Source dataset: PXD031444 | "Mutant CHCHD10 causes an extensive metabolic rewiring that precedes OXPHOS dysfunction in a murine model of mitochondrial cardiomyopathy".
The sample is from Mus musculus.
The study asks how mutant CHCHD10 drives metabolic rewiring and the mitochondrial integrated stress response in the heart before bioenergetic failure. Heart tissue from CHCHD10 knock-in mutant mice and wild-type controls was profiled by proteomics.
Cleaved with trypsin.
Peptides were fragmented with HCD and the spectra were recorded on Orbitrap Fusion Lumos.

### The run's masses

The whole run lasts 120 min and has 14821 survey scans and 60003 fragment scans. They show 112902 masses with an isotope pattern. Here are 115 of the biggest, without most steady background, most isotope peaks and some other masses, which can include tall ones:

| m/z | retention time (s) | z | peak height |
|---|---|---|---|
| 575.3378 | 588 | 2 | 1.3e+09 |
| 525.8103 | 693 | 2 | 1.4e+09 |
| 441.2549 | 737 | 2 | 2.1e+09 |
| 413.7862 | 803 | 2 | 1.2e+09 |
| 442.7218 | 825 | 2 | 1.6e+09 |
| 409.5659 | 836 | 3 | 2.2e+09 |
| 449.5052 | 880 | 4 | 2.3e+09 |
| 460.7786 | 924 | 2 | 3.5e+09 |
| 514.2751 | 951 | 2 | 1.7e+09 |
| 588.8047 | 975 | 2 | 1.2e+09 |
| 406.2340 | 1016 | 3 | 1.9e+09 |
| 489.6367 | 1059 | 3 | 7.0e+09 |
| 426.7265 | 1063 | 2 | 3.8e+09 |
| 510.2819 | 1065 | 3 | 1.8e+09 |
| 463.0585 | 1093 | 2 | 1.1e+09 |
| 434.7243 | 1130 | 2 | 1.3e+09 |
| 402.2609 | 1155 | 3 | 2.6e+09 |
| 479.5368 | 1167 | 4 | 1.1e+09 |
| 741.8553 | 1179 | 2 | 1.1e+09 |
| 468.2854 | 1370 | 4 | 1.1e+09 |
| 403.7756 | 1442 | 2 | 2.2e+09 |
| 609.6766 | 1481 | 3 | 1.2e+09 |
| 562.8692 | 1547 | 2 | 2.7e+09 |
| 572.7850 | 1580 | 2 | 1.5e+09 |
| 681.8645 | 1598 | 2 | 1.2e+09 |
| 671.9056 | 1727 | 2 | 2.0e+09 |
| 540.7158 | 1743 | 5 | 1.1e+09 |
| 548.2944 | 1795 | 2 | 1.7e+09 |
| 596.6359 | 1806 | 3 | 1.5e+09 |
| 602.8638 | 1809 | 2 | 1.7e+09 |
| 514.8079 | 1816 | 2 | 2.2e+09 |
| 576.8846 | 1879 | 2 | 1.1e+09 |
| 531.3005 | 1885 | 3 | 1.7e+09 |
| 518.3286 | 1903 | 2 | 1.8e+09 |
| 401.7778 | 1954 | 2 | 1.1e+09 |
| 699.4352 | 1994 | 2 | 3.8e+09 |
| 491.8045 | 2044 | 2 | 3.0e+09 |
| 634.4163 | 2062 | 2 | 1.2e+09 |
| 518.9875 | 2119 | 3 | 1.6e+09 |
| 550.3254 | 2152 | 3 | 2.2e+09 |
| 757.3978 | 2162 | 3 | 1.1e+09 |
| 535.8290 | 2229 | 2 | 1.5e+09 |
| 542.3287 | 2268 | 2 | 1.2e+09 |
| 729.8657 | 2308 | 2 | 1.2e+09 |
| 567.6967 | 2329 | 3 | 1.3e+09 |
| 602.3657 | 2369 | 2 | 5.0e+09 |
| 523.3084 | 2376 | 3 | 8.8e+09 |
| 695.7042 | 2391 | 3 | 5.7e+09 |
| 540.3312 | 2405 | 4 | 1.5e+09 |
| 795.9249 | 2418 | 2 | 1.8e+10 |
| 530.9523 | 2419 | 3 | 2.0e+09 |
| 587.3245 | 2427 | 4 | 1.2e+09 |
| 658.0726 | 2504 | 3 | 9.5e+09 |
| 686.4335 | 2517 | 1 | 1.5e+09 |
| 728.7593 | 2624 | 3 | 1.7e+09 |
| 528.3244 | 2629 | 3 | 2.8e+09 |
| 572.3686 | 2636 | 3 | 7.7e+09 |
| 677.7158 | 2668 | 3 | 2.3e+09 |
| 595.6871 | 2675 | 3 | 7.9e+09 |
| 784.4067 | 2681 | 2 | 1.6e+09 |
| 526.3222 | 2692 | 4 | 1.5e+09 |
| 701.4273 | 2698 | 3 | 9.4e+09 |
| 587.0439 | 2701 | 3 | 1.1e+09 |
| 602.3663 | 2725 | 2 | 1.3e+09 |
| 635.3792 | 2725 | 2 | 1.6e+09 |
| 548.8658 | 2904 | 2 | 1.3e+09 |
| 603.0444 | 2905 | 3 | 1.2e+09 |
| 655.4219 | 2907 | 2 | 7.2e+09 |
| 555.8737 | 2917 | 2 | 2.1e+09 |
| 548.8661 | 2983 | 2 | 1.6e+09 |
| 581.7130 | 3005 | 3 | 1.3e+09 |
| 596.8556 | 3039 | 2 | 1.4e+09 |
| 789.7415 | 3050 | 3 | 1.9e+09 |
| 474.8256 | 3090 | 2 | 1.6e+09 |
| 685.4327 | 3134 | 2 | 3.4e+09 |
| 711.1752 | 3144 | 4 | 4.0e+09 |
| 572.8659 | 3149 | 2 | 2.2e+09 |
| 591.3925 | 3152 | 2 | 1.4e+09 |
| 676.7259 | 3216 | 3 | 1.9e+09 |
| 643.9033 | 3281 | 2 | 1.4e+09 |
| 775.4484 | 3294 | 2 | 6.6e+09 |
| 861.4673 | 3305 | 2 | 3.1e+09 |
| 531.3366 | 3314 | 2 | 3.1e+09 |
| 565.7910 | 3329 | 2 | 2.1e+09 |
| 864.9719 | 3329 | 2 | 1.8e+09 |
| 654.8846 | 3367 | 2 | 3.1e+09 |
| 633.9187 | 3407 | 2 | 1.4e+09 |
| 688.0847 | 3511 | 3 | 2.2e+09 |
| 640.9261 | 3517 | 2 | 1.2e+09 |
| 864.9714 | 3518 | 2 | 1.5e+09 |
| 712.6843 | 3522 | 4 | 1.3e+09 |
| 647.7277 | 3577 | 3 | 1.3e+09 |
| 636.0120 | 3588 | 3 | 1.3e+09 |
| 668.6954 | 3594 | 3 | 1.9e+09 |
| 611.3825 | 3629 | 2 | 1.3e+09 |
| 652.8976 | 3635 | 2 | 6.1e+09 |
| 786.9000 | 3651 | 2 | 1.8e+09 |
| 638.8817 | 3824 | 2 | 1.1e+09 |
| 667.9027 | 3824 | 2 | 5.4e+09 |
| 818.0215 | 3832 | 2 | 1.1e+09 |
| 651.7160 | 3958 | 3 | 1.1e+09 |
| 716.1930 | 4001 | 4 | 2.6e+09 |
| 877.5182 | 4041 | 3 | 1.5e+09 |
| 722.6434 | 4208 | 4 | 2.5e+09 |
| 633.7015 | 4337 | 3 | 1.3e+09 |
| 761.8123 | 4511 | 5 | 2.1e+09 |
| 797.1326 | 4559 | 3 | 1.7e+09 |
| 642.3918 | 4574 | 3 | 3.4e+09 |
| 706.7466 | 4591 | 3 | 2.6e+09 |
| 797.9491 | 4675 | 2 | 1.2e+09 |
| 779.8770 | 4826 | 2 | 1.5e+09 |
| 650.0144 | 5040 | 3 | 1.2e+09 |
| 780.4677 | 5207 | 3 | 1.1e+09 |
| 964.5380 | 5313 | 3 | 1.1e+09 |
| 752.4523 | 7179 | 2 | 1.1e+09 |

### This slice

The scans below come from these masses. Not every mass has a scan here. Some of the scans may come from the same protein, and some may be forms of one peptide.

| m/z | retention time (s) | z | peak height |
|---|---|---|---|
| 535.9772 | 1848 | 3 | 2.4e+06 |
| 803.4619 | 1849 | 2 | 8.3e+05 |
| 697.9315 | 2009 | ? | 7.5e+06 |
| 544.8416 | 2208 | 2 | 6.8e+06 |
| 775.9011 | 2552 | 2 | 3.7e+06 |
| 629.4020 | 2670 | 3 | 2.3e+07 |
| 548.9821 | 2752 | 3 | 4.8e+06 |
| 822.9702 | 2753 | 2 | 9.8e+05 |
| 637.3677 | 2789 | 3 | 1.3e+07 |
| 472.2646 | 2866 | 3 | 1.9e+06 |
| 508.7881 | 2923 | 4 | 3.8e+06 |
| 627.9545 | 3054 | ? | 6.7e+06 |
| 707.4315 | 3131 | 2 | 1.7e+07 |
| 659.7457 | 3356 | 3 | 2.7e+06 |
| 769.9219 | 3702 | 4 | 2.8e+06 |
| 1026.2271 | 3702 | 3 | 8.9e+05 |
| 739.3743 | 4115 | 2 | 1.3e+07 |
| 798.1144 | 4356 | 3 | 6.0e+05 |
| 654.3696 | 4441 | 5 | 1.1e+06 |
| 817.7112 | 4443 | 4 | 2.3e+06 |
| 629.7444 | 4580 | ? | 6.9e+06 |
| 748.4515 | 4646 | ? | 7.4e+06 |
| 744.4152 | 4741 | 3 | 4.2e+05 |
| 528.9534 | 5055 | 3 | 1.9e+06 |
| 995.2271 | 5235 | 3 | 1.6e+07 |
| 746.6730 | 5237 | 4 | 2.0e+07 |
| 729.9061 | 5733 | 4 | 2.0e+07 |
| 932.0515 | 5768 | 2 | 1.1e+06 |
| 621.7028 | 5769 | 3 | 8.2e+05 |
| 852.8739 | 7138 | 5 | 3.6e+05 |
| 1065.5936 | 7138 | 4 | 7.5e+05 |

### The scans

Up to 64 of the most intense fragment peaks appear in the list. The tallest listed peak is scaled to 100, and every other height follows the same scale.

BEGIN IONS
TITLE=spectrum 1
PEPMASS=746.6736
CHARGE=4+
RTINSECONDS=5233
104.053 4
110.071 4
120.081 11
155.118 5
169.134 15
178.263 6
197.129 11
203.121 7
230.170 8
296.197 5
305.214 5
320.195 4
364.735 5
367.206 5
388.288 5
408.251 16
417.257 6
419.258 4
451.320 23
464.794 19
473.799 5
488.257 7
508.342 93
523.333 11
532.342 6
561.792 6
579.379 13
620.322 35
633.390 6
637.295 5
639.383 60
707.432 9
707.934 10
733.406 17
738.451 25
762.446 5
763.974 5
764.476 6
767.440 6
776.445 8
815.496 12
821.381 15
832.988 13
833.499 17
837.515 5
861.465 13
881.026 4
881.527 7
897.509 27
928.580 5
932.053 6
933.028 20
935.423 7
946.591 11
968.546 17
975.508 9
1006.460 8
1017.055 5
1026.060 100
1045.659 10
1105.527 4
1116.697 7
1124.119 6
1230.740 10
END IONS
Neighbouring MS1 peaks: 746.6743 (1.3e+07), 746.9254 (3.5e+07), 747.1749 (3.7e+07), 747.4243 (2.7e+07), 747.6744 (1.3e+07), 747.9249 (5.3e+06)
Fragment annotation:
* 120.081 = immonium F
* 305.214 = cleaved tag
* 451.320 = y1
* 579.379 = y2
* 620.322 = b3
* 707.432 = y7 2+
* 707.934 = y7 2+ isotope
* 733.406 = b4
* 763.974 = y8 2+
* 764.476 = y8 2+ isotope
* 837.515 = y9 2+
* 861.465 = b5
* 881.026 = y10 2+
* 881.527 = y10 2+ isotope
* 975.508 = b6
Matches:
1) [+304.2071]-EADIQNFTSFISK[+304.2071]DSIQK[+304.2071] [firm]
Protein: Enoyl-CoA delta isomerase 1, mitochondrial (Eci1, P42125)

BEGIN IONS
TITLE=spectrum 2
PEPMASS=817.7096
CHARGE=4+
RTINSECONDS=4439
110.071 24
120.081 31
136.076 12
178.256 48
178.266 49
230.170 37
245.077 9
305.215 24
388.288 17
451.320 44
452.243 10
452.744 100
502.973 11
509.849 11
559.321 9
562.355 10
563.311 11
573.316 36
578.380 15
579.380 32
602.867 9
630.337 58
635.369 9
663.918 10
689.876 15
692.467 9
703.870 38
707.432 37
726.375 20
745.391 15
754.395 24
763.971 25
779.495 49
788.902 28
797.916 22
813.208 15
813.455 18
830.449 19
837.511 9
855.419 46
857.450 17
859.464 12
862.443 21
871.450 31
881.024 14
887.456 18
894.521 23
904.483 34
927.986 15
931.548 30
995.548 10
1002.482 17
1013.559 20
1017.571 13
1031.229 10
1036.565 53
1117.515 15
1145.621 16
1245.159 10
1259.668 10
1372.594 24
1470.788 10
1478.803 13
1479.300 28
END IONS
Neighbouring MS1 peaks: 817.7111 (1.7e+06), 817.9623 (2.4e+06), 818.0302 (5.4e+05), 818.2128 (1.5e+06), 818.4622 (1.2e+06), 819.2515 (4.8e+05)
Compared with scan 1, this peptide measures about 284.14 Da heavier. The peaks in common include scan 1's y1, y2, y7 2+, y8 2+, y9 2+ and y10 2+. Moved by the same mass: that scan's b3 to 904.483 (b5 here), b4 to 1017.571 (b6 here), b5 to 1145.621 (b7 here), b6 to 1259.668 (b8 here).
Fragment annotation:
* 120.081 = immonium F
* 305.215 = cleaved tag
* 451.320 = y1
* 452.744 = b5 2+
* 562.355 = y2-NH3
* 573.316 = b7 2+
* 579.380 = y2
* 630.337 = b8 2+
* 635.369 = int SK[+304.2071]D
* 663.918 = y6 2+
* 692.467 = y3
* 703.870 = b9 2+
* 707.432 = y7 2+
* 745.391 = b10-H2O 2+
* 754.395 = b10 2+
* 763.971 = y8 2+
* 779.495 = y4
* 788.902 = b11-H2O 2+
* 797.916 = b11 2+
* 813.208 = parent-H2O 4+
* 813.455 = parent-NH3 4+
* 830.449 = b16 3+
* 837.511 = y9 2+
* 859.464 = b17 3+
* 862.443 = b12-H2O 2+
* 871.450 = b12 2+
* 881.024 = y10 2+
* 887.456 = b5-NH3
* 894.521 = y5
* 904.483 = b5
* 927.986 = b13 2+
* 931.548 = y11 2+
* 1017.571 = b6
* 1145.621 = b7
* 1245.159 = b16 2+
* 1259.668 = b8
Matches:
1) [+304.2071]-QREADIQNFTSFISK[+304.2071]DSIQK[+304.2071] [firm]
Protein: Enoyl-CoA delta isomerase 1, mitochondrial (Eci1, P42125)

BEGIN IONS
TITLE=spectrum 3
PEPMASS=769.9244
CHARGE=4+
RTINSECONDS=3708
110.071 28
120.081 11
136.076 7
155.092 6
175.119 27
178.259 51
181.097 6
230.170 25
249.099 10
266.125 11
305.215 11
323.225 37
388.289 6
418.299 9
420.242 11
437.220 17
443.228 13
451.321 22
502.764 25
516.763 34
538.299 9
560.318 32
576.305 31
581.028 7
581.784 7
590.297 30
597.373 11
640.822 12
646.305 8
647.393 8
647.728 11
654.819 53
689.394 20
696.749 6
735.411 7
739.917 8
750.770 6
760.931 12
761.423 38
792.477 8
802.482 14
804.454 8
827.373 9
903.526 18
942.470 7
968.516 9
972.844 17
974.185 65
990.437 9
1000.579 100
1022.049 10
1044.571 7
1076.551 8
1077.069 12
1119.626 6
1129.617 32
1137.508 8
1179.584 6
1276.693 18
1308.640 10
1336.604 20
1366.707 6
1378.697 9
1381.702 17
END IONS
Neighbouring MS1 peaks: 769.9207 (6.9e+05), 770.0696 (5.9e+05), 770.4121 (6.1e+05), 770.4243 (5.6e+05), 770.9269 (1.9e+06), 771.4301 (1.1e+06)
Fragment annotation:
* 120.081 = immonium F
* 136.076 = immonium Y
* 175.119 = y1
* 305.215 = cleaved tag
* 418.299 = b1
* 538.299 = y4
* 581.028 = b7 3+
* 597.373 = b5 2+
* 647.393 = b9 3+
* 647.728 = b9 3+ isotope
* 750.770 = b11 3+
* 827.373 = y6
* 942.470 = y12 2+
* 990.437 = y7
* 1137.508 = y8
* 1336.604 = y10
Matches:
1) [+304.2071]-LVK[+304.2071]EDK[+304.2071]DAQFYC[+57.0215]ELSYR [good]
Protein: Cell surface glycoprotein MUC18 (Mcam, Q8R2Y2)

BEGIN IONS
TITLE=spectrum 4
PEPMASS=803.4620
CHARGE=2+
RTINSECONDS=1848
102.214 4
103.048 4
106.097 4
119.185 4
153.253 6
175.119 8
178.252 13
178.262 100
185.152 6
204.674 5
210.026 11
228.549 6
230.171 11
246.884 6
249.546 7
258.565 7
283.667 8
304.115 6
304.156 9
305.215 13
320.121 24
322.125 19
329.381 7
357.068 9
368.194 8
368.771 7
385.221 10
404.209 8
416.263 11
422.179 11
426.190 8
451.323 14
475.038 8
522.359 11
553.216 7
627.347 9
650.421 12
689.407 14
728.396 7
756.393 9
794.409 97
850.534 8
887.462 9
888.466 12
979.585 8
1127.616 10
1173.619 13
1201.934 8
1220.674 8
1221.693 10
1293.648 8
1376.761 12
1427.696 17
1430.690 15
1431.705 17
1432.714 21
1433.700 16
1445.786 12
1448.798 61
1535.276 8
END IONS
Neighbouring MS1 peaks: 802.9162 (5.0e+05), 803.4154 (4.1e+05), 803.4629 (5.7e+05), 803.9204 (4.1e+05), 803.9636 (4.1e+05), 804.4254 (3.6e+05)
Fragment annotation:
* 305.215 = cleaved tag
* 368.194 = b3-NH3
* 385.221 = b3
* 451.323 = y1
* 522.359 = y2
* 627.347 = b5
* 650.421 = y3
* 689.407 = y9 2+
* 728.396 = a6
* 756.393 = b6
* 850.534 = y5
* 979.585 = y6
* 1221.693 = y8
Matches:
1) LDRLEETVQAK[+304.2071] [good]
Protein: Coronin-1A (Coro1a, O89053)

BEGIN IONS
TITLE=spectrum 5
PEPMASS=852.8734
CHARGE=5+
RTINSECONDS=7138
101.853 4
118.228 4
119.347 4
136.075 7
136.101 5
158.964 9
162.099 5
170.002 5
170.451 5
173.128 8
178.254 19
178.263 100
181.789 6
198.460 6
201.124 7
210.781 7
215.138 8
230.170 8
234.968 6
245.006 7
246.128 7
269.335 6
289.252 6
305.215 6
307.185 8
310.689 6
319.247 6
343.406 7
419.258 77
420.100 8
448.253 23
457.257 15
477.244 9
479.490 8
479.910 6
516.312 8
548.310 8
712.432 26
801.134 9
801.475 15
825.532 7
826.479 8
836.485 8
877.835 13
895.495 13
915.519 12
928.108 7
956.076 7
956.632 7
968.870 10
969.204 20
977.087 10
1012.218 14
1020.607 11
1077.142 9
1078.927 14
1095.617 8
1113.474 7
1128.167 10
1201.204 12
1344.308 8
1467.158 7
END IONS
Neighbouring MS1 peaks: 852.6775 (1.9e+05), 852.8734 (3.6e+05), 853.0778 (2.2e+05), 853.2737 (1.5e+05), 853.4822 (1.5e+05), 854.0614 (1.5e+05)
Fragment annotation:
* 305.215 = cleaved tag
* 419.258 = b1
* 516.312 = b2
* 712.432 = b4
* 801.134 = y15 3+
* 801.475 = y15 3+ isotope
* 826.479 = b5
* 877.835 = y17 3+
* 895.495 = b6-H2O
* 915.519 = y18 3+
* 968.870 = y19 3+
* 969.204 = y19 3+ isotope
* 977.087 = y11 2+
* 1020.607 = y12 2+
* 1077.142 = y13 2+
* 1095.617 = b8-H2O
* 1201.204 = y15 2+
Matches:
1) [+304.2071]-NPPVNSLSLEC[+57.0215]LTEFTISLEK[+304.2071]LENDK[+304.2071]SIR picked at isotope +1 [good]
Protein: Enoyl-CoA delta isomerase 1, mitochondrial (Eci1, P42125)

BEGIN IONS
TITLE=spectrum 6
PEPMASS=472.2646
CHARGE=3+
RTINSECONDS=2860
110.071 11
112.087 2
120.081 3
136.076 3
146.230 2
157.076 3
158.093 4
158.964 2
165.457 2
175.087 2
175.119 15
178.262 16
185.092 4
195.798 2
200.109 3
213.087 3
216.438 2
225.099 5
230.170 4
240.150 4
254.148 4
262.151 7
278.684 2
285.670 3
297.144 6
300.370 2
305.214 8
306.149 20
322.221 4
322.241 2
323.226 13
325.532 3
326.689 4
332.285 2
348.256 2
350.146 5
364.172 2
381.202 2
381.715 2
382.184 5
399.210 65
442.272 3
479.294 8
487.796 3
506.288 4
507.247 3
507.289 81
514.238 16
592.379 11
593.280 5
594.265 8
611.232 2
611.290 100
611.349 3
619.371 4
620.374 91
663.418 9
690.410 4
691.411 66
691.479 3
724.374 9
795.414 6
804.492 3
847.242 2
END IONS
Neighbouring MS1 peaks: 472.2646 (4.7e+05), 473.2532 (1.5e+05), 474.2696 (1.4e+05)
Fragment annotation:
* 110.071 = immonium H
* 112.087 = immonium R-NH3
* 158.093 = y1-NH3
* 175.119 = y1
* 185.092 = int PD-CO
* 200.109 = y3 2+
* 213.087 = int PD
* 225.099 = int HS
* 262.151 = y2
* 297.144 = y5-H2O 2+
* 305.214 = cleaved tag
* 306.149 = y5 2+
* 350.146 = int PDH
* 381.202 = y3-H2O
* 382.184 = y3-NH3
* 399.210 = y3
* 479.294 = a1
* 507.289 = b1
* 514.238 = y4
* 592.379 = a2
* 593.280 = y5-H2O
* 594.265 = y5-NH3
* 611.290 = y5
* 620.374 = b2
* 663.418 = a3
* 691.411 = b3
* 724.374 = y6
* 795.414 = y7
* 804.492 = b4
Matches:
1) [+304.2071]-W[+15.9949]LAIPDHSR [good]
Protein: Enoyl-CoA delta isomerase 1, mitochondrial (Eci1, P42125)

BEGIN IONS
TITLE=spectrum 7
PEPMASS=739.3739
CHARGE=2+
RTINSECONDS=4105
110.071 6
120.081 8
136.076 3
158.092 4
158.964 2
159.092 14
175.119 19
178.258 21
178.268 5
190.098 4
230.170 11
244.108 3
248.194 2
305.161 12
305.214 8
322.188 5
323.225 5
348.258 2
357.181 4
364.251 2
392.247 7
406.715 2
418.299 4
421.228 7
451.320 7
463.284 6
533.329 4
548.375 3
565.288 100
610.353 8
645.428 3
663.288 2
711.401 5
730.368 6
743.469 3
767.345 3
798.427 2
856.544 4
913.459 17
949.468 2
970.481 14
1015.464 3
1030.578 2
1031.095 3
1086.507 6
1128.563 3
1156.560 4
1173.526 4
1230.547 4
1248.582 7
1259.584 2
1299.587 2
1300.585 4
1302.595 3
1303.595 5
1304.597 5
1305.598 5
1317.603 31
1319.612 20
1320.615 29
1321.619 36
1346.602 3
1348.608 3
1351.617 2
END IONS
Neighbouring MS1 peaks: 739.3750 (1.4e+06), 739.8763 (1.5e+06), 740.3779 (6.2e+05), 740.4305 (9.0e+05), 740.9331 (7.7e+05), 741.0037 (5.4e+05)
Fragment annotation:
* 120.081 = immonium F
* 158.092 = y1-NH3
* 159.092 = immonium W
* 175.119 = y1
* 244.108 = int GW
* 305.161 = y2-NH3
* 305.214 = cleaved tag
* 322.188 = y2
* 364.251 = a1
* 392.247 = b1
* 463.284 = b2
* 565.288 = y4
* 610.353 = b3
* 663.288 = y5-NH3
* 711.401 = b4
* 730.368 = parent-H2O 2+
* 767.345 = y6
* 798.427 = b5
* 913.459 = b6
* 970.481 = b7
* 1015.464 = y8
* 1086.507 = y9
* 1128.563 = a8
* 1156.560 = b8
Matches:
1) [+304.2071]-SAFTSDGWFR [firm]
Protein: Malonate--CoA ligase ACSF3, mitochondrial (Acsf3, Q3URE1)

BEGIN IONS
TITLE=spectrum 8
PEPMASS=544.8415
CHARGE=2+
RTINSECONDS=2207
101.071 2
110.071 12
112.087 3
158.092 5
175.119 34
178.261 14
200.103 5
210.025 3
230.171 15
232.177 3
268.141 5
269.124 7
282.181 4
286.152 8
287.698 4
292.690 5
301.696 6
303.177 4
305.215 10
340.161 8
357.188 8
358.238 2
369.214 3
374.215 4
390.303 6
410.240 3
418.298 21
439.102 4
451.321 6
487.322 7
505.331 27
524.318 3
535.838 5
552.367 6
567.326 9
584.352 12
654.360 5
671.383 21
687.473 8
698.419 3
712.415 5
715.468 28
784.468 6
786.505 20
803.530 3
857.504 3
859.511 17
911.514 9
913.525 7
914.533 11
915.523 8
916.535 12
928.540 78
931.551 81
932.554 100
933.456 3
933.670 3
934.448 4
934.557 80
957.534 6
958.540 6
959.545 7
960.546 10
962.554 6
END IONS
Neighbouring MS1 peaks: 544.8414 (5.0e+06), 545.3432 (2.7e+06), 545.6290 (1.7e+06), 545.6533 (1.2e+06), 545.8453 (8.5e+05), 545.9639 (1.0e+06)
Fragment annotation:
* 101.071 = immonium Q
* 112.087 = immonium R-NH3
* 158.092 = y1-NH3
* 175.119 = y1
* 282.181 = int PLA
* 286.152 = y2-NH3
* 303.177 = y2
* 305.215 = cleaved tag
* 357.188 = y3-NH3
* 369.214 = int SPLA
* 374.215 = y3
* 390.303 = a1
* 410.240 = int PLAQ
* 418.298 = b1
* 487.322 = b2-H2O
* 505.331 = b2
* 535.838 = parent-H2O 2+
* 567.326 = y5-NH3
* 584.352 = y5
* 654.360 = y6-NH3
* 671.383 = y6
* 687.473 = a4
* 715.468 = b4
* 786.505 = b5
Matches:
1) [+304.2071]-LSPLAQR [firm]
Protein: Malonate--CoA ligase ACSF3, mitochondrial (Acsf3, Q3URE1)

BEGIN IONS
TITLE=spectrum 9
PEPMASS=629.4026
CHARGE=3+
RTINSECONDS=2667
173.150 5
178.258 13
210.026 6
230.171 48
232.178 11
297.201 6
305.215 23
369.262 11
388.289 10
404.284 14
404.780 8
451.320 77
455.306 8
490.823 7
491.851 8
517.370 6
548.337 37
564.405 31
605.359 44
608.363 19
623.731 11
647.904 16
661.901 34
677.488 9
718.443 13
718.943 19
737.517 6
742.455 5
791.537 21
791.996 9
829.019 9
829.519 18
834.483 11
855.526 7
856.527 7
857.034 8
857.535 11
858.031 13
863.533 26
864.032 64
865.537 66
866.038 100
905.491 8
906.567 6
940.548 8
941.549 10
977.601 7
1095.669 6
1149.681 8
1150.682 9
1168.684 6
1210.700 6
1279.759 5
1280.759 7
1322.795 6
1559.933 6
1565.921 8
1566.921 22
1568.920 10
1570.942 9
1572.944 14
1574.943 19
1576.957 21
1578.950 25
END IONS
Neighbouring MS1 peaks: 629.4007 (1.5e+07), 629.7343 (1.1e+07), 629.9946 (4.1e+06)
Fragment annotation:
* 305.215 = cleaved tag
* 369.262 = b1 2+
* 404.780 = b2 2+
* 451.320 = y1
* 455.306 = b3 2+
* 490.823 = b4 2+
* 548.337 = b5 2+
* 564.405 = y2
* 605.359 = b6 2+
* 623.731 = parent-NH3 3+
* 661.901 = b7 2+
* 677.488 = y3
* 718.443 = b8 2+
* 718.943 = b8 2+ isotope
* 737.517 = b1
* 791.537 = y4
* 906.567 = y5
* 977.601 = y6
* 1095.669 = b5
* 1149.681 = y8
* 1150.682 = y8 isotope
* 1322.795 = b7
Matches:
1) [+304.2071]-K[+304.2071]ATADNLIK[+304.2071] [firm]
Protein: Enoyl-CoA delta isomerase 1, mitochondrial (Eci1, P42125)

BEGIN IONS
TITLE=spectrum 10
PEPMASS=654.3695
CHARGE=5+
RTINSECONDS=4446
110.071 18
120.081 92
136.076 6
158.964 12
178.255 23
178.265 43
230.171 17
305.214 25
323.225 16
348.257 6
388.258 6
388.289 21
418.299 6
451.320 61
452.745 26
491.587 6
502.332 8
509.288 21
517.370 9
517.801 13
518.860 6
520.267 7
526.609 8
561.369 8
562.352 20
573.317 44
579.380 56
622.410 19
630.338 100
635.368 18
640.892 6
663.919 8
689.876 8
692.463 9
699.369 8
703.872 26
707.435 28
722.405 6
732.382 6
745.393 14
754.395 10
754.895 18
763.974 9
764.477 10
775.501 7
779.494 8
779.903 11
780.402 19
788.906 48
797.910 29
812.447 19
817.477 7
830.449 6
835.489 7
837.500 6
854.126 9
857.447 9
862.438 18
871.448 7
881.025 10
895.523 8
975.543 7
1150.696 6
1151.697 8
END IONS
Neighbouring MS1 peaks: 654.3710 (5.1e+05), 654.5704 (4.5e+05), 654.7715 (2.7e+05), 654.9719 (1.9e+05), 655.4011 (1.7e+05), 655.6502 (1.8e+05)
The same neutral mass as scan 2, in a different charge state and at about the same time. Recurring here: that scan's y1, y2, y3, y4, y6 2+, y7 2+, y8 2+ and y10 2+.
Fragment annotation:
* 120.081 = immonium F
* 305.214 = cleaved tag
* 451.320 = y1
* 452.745 = b5 2+
* 509.288 = b6 2+
* 561.369 = y2-H2O
* 562.352 = y2-NH3
* 573.317 = b7 2+
* 579.380 = y2
* 630.338 = b8 2+
* 635.368 = int SK[+304.2071]D
* 663.919 = y6 2+
* 692.463 = y3
* 703.872 = b9 2+
* 707.435 = y7 2+
* 722.405 = int SK[+304.2071]DS
* 745.393 = b10-H2O 2+
* 754.395 = b10 2+
* 754.895 = b10 2+ isotope
* 763.974 = y8 2+
* 764.477 = y8 2+ isotope
* 779.494 = y4
* 788.906 = b11-H2O 2+
* 797.910 = b11 2+
* 830.449 = b16 3+
* 862.438 = b12-H2O 2+
* 871.448 = b12 2+
* 881.025 = y10 2+
Matches:
1) [+304.2071]-QREADIQNFTSFISK[+304.2071]DSIQK[+304.2071] [firm]
Protein: Enoyl-CoA delta isomerase 1, mitochondrial (Eci1, P42125)

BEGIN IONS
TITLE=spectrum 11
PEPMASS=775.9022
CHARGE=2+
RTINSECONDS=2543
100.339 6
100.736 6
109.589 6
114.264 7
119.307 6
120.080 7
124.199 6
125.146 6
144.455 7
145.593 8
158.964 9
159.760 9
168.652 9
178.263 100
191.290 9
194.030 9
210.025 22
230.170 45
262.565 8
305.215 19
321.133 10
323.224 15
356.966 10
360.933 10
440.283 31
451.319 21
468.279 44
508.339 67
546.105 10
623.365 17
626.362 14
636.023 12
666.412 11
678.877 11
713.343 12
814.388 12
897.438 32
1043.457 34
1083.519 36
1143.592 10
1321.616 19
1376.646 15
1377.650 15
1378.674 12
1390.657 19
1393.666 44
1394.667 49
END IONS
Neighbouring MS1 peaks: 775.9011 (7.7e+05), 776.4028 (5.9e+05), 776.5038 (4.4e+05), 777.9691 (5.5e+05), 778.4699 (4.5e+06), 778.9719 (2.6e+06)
Fragment annotation:
* 305.215 = cleaved tag
* 440.283 = a1
* 451.319 = y1
* 468.279 = b1
* 508.339 = y2
* 623.365 = y3
* 626.362 = a2
* 814.388 = b3
* 897.438 = y5
* 1043.457 = b5
* 1083.519 = y6
Matches:
1) [+304.2071]-YWC[+57.0215]NDGK[+304.2071] [firm]
Protein: Lysozyme C-1 (Lyz1, P17897) (or a close relative)

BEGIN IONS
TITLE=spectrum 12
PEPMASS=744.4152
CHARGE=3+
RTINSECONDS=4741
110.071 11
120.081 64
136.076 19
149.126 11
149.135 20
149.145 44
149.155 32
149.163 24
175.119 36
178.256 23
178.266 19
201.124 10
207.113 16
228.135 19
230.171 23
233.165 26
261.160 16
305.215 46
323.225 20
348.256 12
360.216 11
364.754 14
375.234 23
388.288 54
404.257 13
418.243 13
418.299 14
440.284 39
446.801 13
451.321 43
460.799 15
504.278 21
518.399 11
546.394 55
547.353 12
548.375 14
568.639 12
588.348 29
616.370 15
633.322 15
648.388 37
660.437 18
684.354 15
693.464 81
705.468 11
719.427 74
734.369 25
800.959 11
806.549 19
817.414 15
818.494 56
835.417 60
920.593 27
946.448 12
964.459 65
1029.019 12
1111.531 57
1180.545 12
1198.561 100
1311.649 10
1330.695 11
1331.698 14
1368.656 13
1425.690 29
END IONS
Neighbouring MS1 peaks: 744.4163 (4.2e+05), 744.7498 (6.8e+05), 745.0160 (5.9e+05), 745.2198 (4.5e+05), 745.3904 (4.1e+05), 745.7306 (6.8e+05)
Fragment annotation:
* 120.081 = immonium F
* 175.119 = y1
* 201.124 = int LS
* 228.135 = int IGG
* 233.165 = int LF-CO
* 261.160 = int LF
* 305.215 = cleaved tag
* 375.234 = y3
* 460.799 = b6 2+
* 504.278 = y4
* 518.399 = a2
* 546.394 = b2
* 633.322 = y5
* 693.464 = b3
* 734.369 = y6
* 806.549 = b4
* 817.414 = y7-H2O
* 835.417 = y7
* 920.593 = b6
* 946.448 = y8-H2O
* 964.459 = y8
* 1111.531 = y9
* 1180.545 = y10-H2O
* 1198.561 = y10
* 1311.649 = y11
* 1368.656 = y12
* 1425.690 = y13
Matches:
1) K[+304.2071]LFIGGLSFETTEESLR [good]
2) [+304.2071]-KLFIGGLSFETTEESLR [speculative]
Protein: Heterogeneous nuclear ribonucleoproteins A2/B1 (Hnrnpa2b1, O88569)

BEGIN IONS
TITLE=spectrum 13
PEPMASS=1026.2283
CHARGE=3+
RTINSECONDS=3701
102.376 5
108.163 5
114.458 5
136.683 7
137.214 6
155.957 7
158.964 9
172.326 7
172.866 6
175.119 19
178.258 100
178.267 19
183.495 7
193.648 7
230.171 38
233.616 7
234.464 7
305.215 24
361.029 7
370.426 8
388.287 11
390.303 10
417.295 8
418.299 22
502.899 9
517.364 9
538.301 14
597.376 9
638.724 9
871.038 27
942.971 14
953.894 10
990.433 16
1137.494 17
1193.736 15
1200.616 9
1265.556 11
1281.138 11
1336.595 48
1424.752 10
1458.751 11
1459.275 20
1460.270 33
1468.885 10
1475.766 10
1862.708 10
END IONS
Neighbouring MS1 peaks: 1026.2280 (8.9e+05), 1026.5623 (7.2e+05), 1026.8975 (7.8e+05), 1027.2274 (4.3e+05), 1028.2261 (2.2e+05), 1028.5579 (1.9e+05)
Same neutral mass as scan 3, in a different charge state and at about the same time. Shared peaks include that scan's b1, b5 2+, y1, y4, y7, y8 and y10.
Fragment annotation:
* 175.119 = y1
* 305.215 = cleaved tag
* 390.303 = a1
* 418.299 = b1
* 517.364 = b2
* 538.301 = y4
* 597.376 = b5 2+
* 871.038 = b7 2+
* 990.433 = y7
* 1137.494 = y8
* 1193.736 = b5
* 1265.556 = y9
* 1336.595 = y10
Matches:
1) [+304.2071]-LVK[+304.2071]EDK[+304.2071]DAQFYC[+57.0215]ELSYR [firm]
Protein: Cell surface glycoprotein MUC18 (Mcam, Q8R2Y2)

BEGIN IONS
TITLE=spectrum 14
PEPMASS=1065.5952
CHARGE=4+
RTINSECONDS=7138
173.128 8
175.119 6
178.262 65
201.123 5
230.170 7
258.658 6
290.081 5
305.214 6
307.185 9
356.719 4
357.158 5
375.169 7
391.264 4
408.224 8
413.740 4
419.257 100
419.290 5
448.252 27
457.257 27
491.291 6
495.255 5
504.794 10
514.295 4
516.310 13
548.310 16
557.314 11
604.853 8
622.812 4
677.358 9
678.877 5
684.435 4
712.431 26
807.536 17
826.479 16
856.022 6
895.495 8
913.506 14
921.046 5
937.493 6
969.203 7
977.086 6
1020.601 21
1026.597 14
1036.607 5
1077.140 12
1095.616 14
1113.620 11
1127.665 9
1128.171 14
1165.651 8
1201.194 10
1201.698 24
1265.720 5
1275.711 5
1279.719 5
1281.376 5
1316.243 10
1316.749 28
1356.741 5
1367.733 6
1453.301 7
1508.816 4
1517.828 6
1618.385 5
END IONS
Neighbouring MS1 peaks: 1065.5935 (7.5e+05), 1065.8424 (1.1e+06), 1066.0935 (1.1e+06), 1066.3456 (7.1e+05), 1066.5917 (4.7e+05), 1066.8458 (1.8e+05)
Fragment annotation:
* 173.128 = int SL-CO
* 175.119 = y1
* 201.123 = int SL
* 290.081 = int EC[+57.0215]
* 305.214 = cleaved tag
* 357.158 = int C[+57.0215]LT-H2O
* 375.169 = int C[+57.0215]LT
* 391.264 = a1
* 408.224 = int PPVN
* 419.257 = b1
* 495.255 = int PPVNS
* 516.310 = b2
* 684.435 = a4
* 712.431 = b4
* 807.536 = y4
* 826.479 = b5
* 856.022 = y9 2+
* 895.495 = b6-H2O
* 913.506 = b6
* 977.086 = y11 2+
* 1020.601 = y12 2+
* 1026.597 = b7
* 1036.607 = y6
* 1077.140 = y13 2+
* 1095.616 = b8-H2O
* 1113.620 = b8
* 1127.665 = y14 2+
* 1128.171 = y14 2+ isotope
* 1165.651 = y7
* 1201.194 = y15 2+
* 1201.698 = y15 2+ isotope
* 1265.720 = y16 2+
* 1316.243 = y17 2+
* 1316.749 = y17 2+ isotope
* 1508.816 = y20-NH3 2+
Matches:
1) [+304.2071]-NPPVNSLSLEC[+57.0215]LTEFTISLEK[+304.2071]LENDK[+304.2071]SIR [firm]
Protein: Enoyl-CoA delta isomerase 1, mitochondrial (Eci1, P42125)

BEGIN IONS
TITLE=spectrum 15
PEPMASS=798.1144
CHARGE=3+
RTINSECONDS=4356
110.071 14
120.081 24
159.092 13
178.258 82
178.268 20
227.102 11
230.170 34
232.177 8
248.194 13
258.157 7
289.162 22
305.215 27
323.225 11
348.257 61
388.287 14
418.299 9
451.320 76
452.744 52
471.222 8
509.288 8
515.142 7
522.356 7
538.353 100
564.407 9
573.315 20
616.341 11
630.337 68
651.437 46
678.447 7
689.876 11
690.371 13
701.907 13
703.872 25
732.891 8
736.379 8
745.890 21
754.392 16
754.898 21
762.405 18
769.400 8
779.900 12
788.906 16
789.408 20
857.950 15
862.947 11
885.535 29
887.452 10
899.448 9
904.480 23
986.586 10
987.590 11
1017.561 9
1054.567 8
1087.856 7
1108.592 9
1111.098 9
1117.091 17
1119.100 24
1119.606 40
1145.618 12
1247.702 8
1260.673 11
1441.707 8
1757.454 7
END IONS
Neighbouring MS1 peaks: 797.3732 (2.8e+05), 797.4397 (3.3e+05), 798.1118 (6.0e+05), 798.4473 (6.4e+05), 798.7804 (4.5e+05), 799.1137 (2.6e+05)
Compared with scan 2, the neutral mass is about 875.49 Da lighter. The peaks in common include scan 2's b5 2+, b6, b7, b7 2+, b8 2+, b9 2+, b10 2+ and y1.
Fragment annotation:
* 120.081 = immonium F
* 305.215 = cleaved tag
* 451.320 = y1
* 452.744 = b5 2+
* 471.222 = int DIQN
* 509.288 = b6 2+
* 538.353 = y2
* 573.315 = b7 2+
* 630.337 = b8 2+
* 651.437 = y3
* 703.872 = b9 2+
* 754.392 = b10 2+
* 754.898 = b10 2+ isotope
* 788.906 = b11-H2O 2+
* 789.408 = b11-H2O 2+ isotope
* 885.535 = y5
* 887.452 = b5-NH3
* 904.480 = b5
* 986.586 = y6
* 987.590 = y6 isotope
* 1017.561 = b6
* 1145.618 = b7
* 1247.702 = y8
Matches:
1) [+304.2071]-QREADIQNFTSFISK[+304.2071] [good]
Protein: Enoyl-CoA delta isomerase 1, mitochondrial (Eci1, P42125)

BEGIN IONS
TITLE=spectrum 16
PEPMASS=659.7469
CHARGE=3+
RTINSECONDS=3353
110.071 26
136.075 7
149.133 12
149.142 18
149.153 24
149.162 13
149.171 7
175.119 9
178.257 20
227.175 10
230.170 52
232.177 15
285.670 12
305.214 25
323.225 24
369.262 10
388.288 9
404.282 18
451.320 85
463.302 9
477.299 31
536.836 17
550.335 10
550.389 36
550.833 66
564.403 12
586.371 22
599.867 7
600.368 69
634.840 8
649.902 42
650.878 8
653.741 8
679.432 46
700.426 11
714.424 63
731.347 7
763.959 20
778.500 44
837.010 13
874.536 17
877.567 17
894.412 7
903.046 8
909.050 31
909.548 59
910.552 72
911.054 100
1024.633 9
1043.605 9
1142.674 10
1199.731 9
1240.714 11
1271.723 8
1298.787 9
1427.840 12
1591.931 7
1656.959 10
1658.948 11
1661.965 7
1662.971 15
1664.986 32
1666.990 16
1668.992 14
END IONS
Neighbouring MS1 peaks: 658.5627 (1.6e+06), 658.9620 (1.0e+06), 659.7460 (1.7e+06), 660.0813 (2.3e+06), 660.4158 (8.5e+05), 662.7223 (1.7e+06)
Fragment annotation:
* 305.214 = cleaved tag
* 369.262 = b1 2+
* 451.320 = y1
* 477.299 = b3 2+
* 550.389 = y2
* 550.833 = b4 2+
* 600.368 = b5 2+
* 649.902 = b6 2+
* 653.741 = parent-H2O 3+
* 679.432 = y3
* 714.424 = b7 2+
* 763.959 = b8 2+
* 778.500 = y4
* 877.567 = y5
* 1024.633 = y6
* 1199.731 = b5
* 1240.714 = y8
* 1298.787 = b6
* 1427.840 = b7
Matches:
1) [+304.2071]-K[+304.2071]SEFVVEVK[+304.2071] [firm]
Protein: Cell surface glycoprotein MUC18 (Mcam, Q8R2Y2)

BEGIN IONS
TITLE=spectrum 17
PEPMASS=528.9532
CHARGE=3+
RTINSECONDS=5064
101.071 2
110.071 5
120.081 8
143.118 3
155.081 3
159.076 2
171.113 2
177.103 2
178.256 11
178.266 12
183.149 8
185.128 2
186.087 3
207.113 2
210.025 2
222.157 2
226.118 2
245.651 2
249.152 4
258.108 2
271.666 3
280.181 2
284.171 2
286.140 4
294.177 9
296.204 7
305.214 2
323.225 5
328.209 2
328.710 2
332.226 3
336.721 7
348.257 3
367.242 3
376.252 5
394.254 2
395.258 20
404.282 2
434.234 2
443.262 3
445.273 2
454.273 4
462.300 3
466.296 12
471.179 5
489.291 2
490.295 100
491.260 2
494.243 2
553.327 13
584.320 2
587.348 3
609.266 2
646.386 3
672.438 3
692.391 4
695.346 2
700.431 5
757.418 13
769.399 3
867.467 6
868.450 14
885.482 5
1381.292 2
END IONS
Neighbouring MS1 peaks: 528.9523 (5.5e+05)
Fragment annotation: -
Matches: not identified

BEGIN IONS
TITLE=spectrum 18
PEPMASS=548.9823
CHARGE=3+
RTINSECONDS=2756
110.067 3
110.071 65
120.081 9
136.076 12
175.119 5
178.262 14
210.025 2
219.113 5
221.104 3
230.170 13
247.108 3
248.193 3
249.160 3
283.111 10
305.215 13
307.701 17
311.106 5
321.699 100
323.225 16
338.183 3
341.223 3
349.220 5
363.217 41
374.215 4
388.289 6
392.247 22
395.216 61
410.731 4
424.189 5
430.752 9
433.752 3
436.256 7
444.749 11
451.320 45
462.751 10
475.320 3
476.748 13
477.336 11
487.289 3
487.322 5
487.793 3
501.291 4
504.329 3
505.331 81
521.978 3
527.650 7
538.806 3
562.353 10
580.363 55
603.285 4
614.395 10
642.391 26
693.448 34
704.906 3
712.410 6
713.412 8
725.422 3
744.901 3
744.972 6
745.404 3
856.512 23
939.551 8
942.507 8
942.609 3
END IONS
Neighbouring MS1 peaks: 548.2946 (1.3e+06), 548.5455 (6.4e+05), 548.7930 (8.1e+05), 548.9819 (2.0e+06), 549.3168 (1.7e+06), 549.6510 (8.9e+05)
Fragment annotation:
* 110.071 = immonium H
* 136.076 = immonium Y
* 283.111 = int M[+15.9949]Y-CO
* 305.215 = cleaved tag
* 311.106 = int M[+15.9949]Y
* 321.699 = b3 2+
* 392.247 = b1
* 395.216 = b4 2+
* 424.189 = int M[+15.9949]YL
* 451.320 = y1
* 476.748 = b5 2+
* 477.336 = a2
* 487.322 = b2-H2O
* 505.331 = b2
* 527.650 = parent-CH4SO 3+
* 562.353 = y2-H2O
* 580.363 = y2
* 614.395 = a3
* 642.391 = b3
* 693.448 = y3
* 856.512 = y4
* 939.551 = y5-CH4SO
Matches:
1) [+304.2071]-SLHM[+15.9949]YLEK[+304.2071] [firm]
Protein: Enoyl-CoA delta isomerase 1, mitochondrial (Eci1, P42125)

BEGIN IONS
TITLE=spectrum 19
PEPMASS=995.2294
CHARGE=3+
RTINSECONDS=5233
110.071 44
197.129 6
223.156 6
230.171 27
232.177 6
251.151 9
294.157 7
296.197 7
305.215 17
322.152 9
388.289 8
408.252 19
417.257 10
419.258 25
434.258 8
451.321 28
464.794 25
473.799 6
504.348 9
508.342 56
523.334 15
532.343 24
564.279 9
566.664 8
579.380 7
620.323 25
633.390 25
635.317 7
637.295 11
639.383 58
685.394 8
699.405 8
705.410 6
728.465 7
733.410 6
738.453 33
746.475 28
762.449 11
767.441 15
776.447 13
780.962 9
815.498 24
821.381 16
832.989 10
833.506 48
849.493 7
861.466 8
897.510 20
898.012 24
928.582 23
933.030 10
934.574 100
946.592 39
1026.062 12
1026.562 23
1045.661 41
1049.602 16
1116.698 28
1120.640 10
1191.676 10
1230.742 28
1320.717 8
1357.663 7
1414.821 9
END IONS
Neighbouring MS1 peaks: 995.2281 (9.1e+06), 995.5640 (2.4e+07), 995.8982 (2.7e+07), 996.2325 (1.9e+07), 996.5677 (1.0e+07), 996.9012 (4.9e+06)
The same neutral mass as scan 1, at another charge and at about the same time. The peaks in common include scan 1's b3, b4, b5, y1 and y2.
Fragment annotation:
* 305.215 = cleaved tag
* 434.258 = b1
* 451.321 = y1
* 579.380 = y2
* 620.323 = b3
* 705.410 = a4
* 733.410 = b4
* 861.466 = b5
Matches:
1) [+304.2071]-EADIQNFTSFISK[+304.2071]DSIQK[+304.2071] [good]
Protein: Enoyl-CoA delta isomerase 1, mitochondrial (Eci1, P42125)

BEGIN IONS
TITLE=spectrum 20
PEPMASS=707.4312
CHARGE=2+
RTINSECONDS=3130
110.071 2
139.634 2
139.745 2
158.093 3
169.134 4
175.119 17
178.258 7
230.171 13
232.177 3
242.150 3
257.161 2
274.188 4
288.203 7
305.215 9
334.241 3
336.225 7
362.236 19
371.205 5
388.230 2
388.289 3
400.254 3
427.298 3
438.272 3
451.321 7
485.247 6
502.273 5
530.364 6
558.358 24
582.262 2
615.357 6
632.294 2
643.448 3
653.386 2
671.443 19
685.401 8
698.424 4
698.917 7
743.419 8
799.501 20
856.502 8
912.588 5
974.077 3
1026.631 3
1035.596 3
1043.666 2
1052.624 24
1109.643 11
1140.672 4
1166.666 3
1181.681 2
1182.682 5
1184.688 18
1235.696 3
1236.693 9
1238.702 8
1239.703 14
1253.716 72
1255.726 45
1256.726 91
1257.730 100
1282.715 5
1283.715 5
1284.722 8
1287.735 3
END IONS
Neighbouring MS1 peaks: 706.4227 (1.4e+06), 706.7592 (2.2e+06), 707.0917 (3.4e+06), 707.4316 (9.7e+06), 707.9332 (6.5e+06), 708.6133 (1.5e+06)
Fragment annotation:
* 158.093 = y1-NH3
* 175.119 = y1
* 257.161 = y2-NH3
* 274.188 = y2
* 305.215 = cleaved tag
* 334.241 = a1
* 362.236 = b1
* 371.205 = y3-NH3
* 388.230 = y3
* 438.272 = int PVLQ
* 485.247 = y4-NH3
* 502.273 = y4
* 530.364 = a3
* 558.358 = b3
* 615.357 = y5
* 643.448 = a4
* 671.443 = b4
* 698.424 = parent-H2O 2+
* 698.917 = parent-NH3 2+
* 743.419 = y6
* 799.501 = b5
* 856.502 = y7
* 912.588 = b6
* 1026.631 = b7
* 1035.596 = y9-NH3
* 1052.624 = y9
* 1140.672 = b8
Matches:
1) [+304.2071]-GPVLQLNNVR [firm]
Protein: Cell surface glycoprotein MUC18 (Mcam, Q8R2Y2)

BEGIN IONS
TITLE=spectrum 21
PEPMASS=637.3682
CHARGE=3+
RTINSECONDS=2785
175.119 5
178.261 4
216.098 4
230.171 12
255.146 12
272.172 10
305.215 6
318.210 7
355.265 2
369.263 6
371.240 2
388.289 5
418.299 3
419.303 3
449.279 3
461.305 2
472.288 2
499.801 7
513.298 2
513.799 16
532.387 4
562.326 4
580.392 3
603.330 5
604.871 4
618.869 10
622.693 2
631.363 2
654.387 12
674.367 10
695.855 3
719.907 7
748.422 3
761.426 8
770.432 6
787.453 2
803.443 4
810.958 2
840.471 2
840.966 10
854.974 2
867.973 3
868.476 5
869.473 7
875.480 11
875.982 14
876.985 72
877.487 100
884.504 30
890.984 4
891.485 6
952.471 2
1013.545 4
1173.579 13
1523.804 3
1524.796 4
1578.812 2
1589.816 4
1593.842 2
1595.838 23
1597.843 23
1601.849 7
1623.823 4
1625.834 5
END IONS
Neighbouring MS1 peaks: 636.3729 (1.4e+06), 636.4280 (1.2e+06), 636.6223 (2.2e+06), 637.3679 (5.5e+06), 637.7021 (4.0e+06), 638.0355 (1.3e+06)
Fragment annotation:
* 175.119 = y1
* 255.146 = y2-NH3
* 272.172 = y2
* 305.215 = cleaved tag
* 369.263 = b1 2+
* 371.240 = y3
* 449.279 = b2 2+
* 472.288 = y4
* 513.799 = b3 2+
* 562.326 = b4 2+
* 603.330 = y5
* 618.869 = b5 2+
* 631.363 = parent-H2O 3+
* 654.387 = b6 2+
* 674.367 = y6
* 719.907 = b7 2+
* 761.426 = b8-H2O 2+
* 770.432 = b8 2+
* 787.453 = y7
* 810.958 = b9-H2O 2+
* 884.504 = y8
* 1013.545 = y9
* 1173.579 = y10
Matches:
1) [+304.2071]-K[+304.2071]C[+57.0215]EPIAMTVPR [firm]
Protein: Coronin-1A (Coro1a, O89053)

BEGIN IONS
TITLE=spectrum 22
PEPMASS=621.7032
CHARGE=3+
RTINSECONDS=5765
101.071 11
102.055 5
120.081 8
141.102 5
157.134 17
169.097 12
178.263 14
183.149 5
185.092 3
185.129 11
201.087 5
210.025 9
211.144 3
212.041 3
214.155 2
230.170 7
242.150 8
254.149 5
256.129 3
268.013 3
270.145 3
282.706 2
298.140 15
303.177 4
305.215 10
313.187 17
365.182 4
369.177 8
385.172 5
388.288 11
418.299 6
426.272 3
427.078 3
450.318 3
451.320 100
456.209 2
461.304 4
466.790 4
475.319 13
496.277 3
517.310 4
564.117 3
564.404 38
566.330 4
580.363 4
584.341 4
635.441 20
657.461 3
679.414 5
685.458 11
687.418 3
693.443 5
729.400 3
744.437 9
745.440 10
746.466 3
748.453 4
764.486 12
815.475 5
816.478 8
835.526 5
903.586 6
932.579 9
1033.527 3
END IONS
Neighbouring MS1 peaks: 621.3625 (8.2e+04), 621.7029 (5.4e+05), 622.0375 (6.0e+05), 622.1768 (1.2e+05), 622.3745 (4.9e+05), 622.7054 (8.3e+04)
Fragment annotation:
* 101.071 = immonium Q
* 102.055 = immonium E
* 120.081 = immonium F
* 141.102 = int PA-CO
* 157.134 = a2
* 169.097 = int PA
* 185.092 = int SP
* 185.129 = b2
* 201.087 = int AE
* 214.155 = int LQ-CO
* 242.150 = int LQ
* 256.129 = int SPA
* 282.706 = y2 2+
* 298.140 = int PAE
* 305.215 = cleaved tag
* 313.187 = b3
* 369.177 = int PAEA
* 385.172 = int SPAE
* 426.272 = b4
* 451.320 = y1
* 466.790 = y6 2+
* 564.404 = y2
* 566.330 = b6-H2O
* 584.341 = b6
* 635.441 = y3
* 679.414 = b7-H2O
* 764.486 = y4
* 835.526 = y5
* 932.579 = y6
Matches:
1) ALQLGTLFSPAEALK[+304.2071] [firm]
Protein: Enoyl-CoA delta isomerase 1, mitochondrial (Eci1, P42125)

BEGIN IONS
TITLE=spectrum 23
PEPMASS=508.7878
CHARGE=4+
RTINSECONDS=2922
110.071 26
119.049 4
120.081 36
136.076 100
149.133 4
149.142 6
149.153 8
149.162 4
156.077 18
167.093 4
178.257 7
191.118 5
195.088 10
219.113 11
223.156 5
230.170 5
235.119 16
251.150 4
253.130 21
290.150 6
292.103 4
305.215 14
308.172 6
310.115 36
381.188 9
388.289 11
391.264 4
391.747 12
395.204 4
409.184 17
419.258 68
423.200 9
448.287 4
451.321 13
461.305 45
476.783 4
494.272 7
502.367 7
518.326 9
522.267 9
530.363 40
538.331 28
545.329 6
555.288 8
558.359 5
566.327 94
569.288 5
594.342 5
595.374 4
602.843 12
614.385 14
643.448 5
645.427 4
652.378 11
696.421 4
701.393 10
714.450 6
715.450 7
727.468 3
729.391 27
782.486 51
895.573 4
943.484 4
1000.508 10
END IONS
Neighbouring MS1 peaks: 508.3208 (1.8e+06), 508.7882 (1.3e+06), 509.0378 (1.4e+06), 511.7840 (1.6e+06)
Fragment annotation:
* 110.071 = immonium H
* 120.081 = immonium F
* 136.076 = immonium Y
* 156.077 = y1
* 167.093 = int GH-CO
* 195.088 = int GH
* 223.156 = int HI-CO
* 235.119 = y2-H2O
* 251.150 = int HI
* 253.130 = y2
* 305.215 = cleaved tag
* 308.172 = int GHI
* 310.115 = int DGH
* 391.264 = a1
* 391.747 = y4 2+
* 409.184 = int VDGH
* 419.258 = b1
* 423.200 = int DGHI
* 448.287 = y5 2+
* 502.367 = int PK[+304.2071]-CO
* 530.363 = int PK[+304.2071]
* 538.331 = a2
* 545.329 = y7 2+
* 566.327 = b2
* 569.288 = b7 2+
* 602.843 = y8 2+
* 643.448 = int IPK[+304.2071]
* 652.378 = y9 2+
* 701.393 = a3
* 729.391 = b3
* 782.486 = y4
* 895.573 = y5
* 943.484 = b5
* 1000.508 = b6
Matches:
1) [+304.2071]-NFYVDGHIPK[+304.2071]PH [firm]
Protein: Ferredoxin-2, mitochondrial (Fdx2, Q9CPW2)

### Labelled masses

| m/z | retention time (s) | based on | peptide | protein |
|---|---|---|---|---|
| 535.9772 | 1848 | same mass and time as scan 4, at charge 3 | LDRLEETVQAK[+304.2071] | Coro1a |
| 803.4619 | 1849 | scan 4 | LDRLEETVQAK[+304.2071] | Coro1a |
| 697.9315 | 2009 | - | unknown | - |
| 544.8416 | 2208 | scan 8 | [+304.2071]-LSPLAQR | Acsf3 |
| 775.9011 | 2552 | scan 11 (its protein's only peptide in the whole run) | [+304.2071]-YWC[+57.0215]NDGK[+304.2071] | Lyz1 (or a close relative) (rests on one peptide) |
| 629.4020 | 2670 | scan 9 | [+304.2071]-K[+304.2071]ATADNLIK[+304.2071] | Eci1 |
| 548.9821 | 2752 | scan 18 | [+304.2071]-SLHM[+15.9949]YLEK[+304.2071] | Eci1 |
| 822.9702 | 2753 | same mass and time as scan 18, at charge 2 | [+304.2071]-SLHM[+15.9949]YLEK[+304.2071] | Eci1 |
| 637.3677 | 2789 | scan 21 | [+304.2071]-K[+304.2071]C[+57.0215]EPIAMTVPR | Coro1a |
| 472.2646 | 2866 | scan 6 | [+304.2071]-W[+15.9949]LAIPDHSR | Eci1 |
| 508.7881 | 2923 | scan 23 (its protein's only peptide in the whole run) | [+304.2071]-NFYVDGHIPK[+304.2071]PH | Fdx2 (rests on one peptide) |
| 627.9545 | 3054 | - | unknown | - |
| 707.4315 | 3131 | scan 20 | [+304.2071]-GPVLQLNNVR | Mcam |
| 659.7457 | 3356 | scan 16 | [+304.2071]-K[+304.2071]SEFVVEVK[+304.2071] | Mcam |
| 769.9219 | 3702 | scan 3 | [+304.2071]-LVK[+304.2071]EDK[+304.2071]DAQFYC[+57.0215]ELSYR | Mcam |
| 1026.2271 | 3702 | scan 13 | [+304.2071]-LVK[+304.2071]EDK[+304.2071]DAQFYC[+57.0215]ELSYR | Mcam |
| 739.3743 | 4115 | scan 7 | [+304.2071]-SAFTSDGWFR | Acsf3 |
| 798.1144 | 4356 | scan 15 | [+304.2071]-QREADIQNFTSFISK[+304.2071] | Eci1 |
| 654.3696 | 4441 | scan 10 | [+304.2071]-QREADIQNFTSFISK[+304.2071]DSIQK[+304.2071] | Eci1 |
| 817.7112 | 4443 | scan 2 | [+304.2071]-QREADIQNFTSFISK[+304.2071]DSIQK[+304.2071] | Eci1 |
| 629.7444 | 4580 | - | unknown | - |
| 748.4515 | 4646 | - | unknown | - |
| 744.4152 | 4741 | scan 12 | K[+304.2071]LFIGGLSFETTEESLR (site uncertain) | Hnrnpa2b1 |
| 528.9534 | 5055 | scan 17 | unknown | - |
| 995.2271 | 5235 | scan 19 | [+304.2071]-EADIQNFTSFISK[+304.2071]DSIQK[+304.2071] | Eci1 |
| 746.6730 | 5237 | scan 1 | [+304.2071]-EADIQNFTSFISK[+304.2071]DSIQK[+304.2071] | Eci1 |
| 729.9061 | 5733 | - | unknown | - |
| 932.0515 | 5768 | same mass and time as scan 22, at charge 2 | ALQLGTLFSPAEALK[+304.2071] | Eci1 |
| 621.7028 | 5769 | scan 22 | ALQLGTLFSPAEALK[+304.2071] | Eci1 |
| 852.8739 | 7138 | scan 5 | [+304.2071]-NPPVNSLSLEC[+57.0215]LTEFTISLEK[+304.2071]LENDK[+304.2071]SIR picked at isotope +1 | Eci1 |
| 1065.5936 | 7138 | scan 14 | [+304.2071]-NPPVNSLSLEC[+57.0215]LTEFTISLEK[+304.2071]LENDK[+304.2071]SIR | Eci1 |

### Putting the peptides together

- Scans 1, 2, 5, 6, 9, 10, 14, 15, 18, 19 and 22: 8 peptides of Enoyl-CoA delta isomerase 1, mitochondrial (Eci1, P42125). These scans cover residues 51-79, 192-206, 230-238 and 247-283 of its 289 residues.
- Scans 3, 13, 16 and 20: 3 peptides of Cell surface glycoprotein MUC18 (Mcam, Q8R2Y2). These scans cover residues 214-230, 391-400 and 607-615 of its 648 residues.
- Scans 4 and 21: 2 peptides of Coronin-1A (Coro1a, O89053). These scans cover residues 344-354 and 451-461 of its 461 residues.
- Scans 7 and 8: 2 peptides of Malonate--CoA ligase ACSF3, mitochondrial (Acsf3, Q3URE1). These scans cover residues 156-162 and 443-452 of its 583 residues.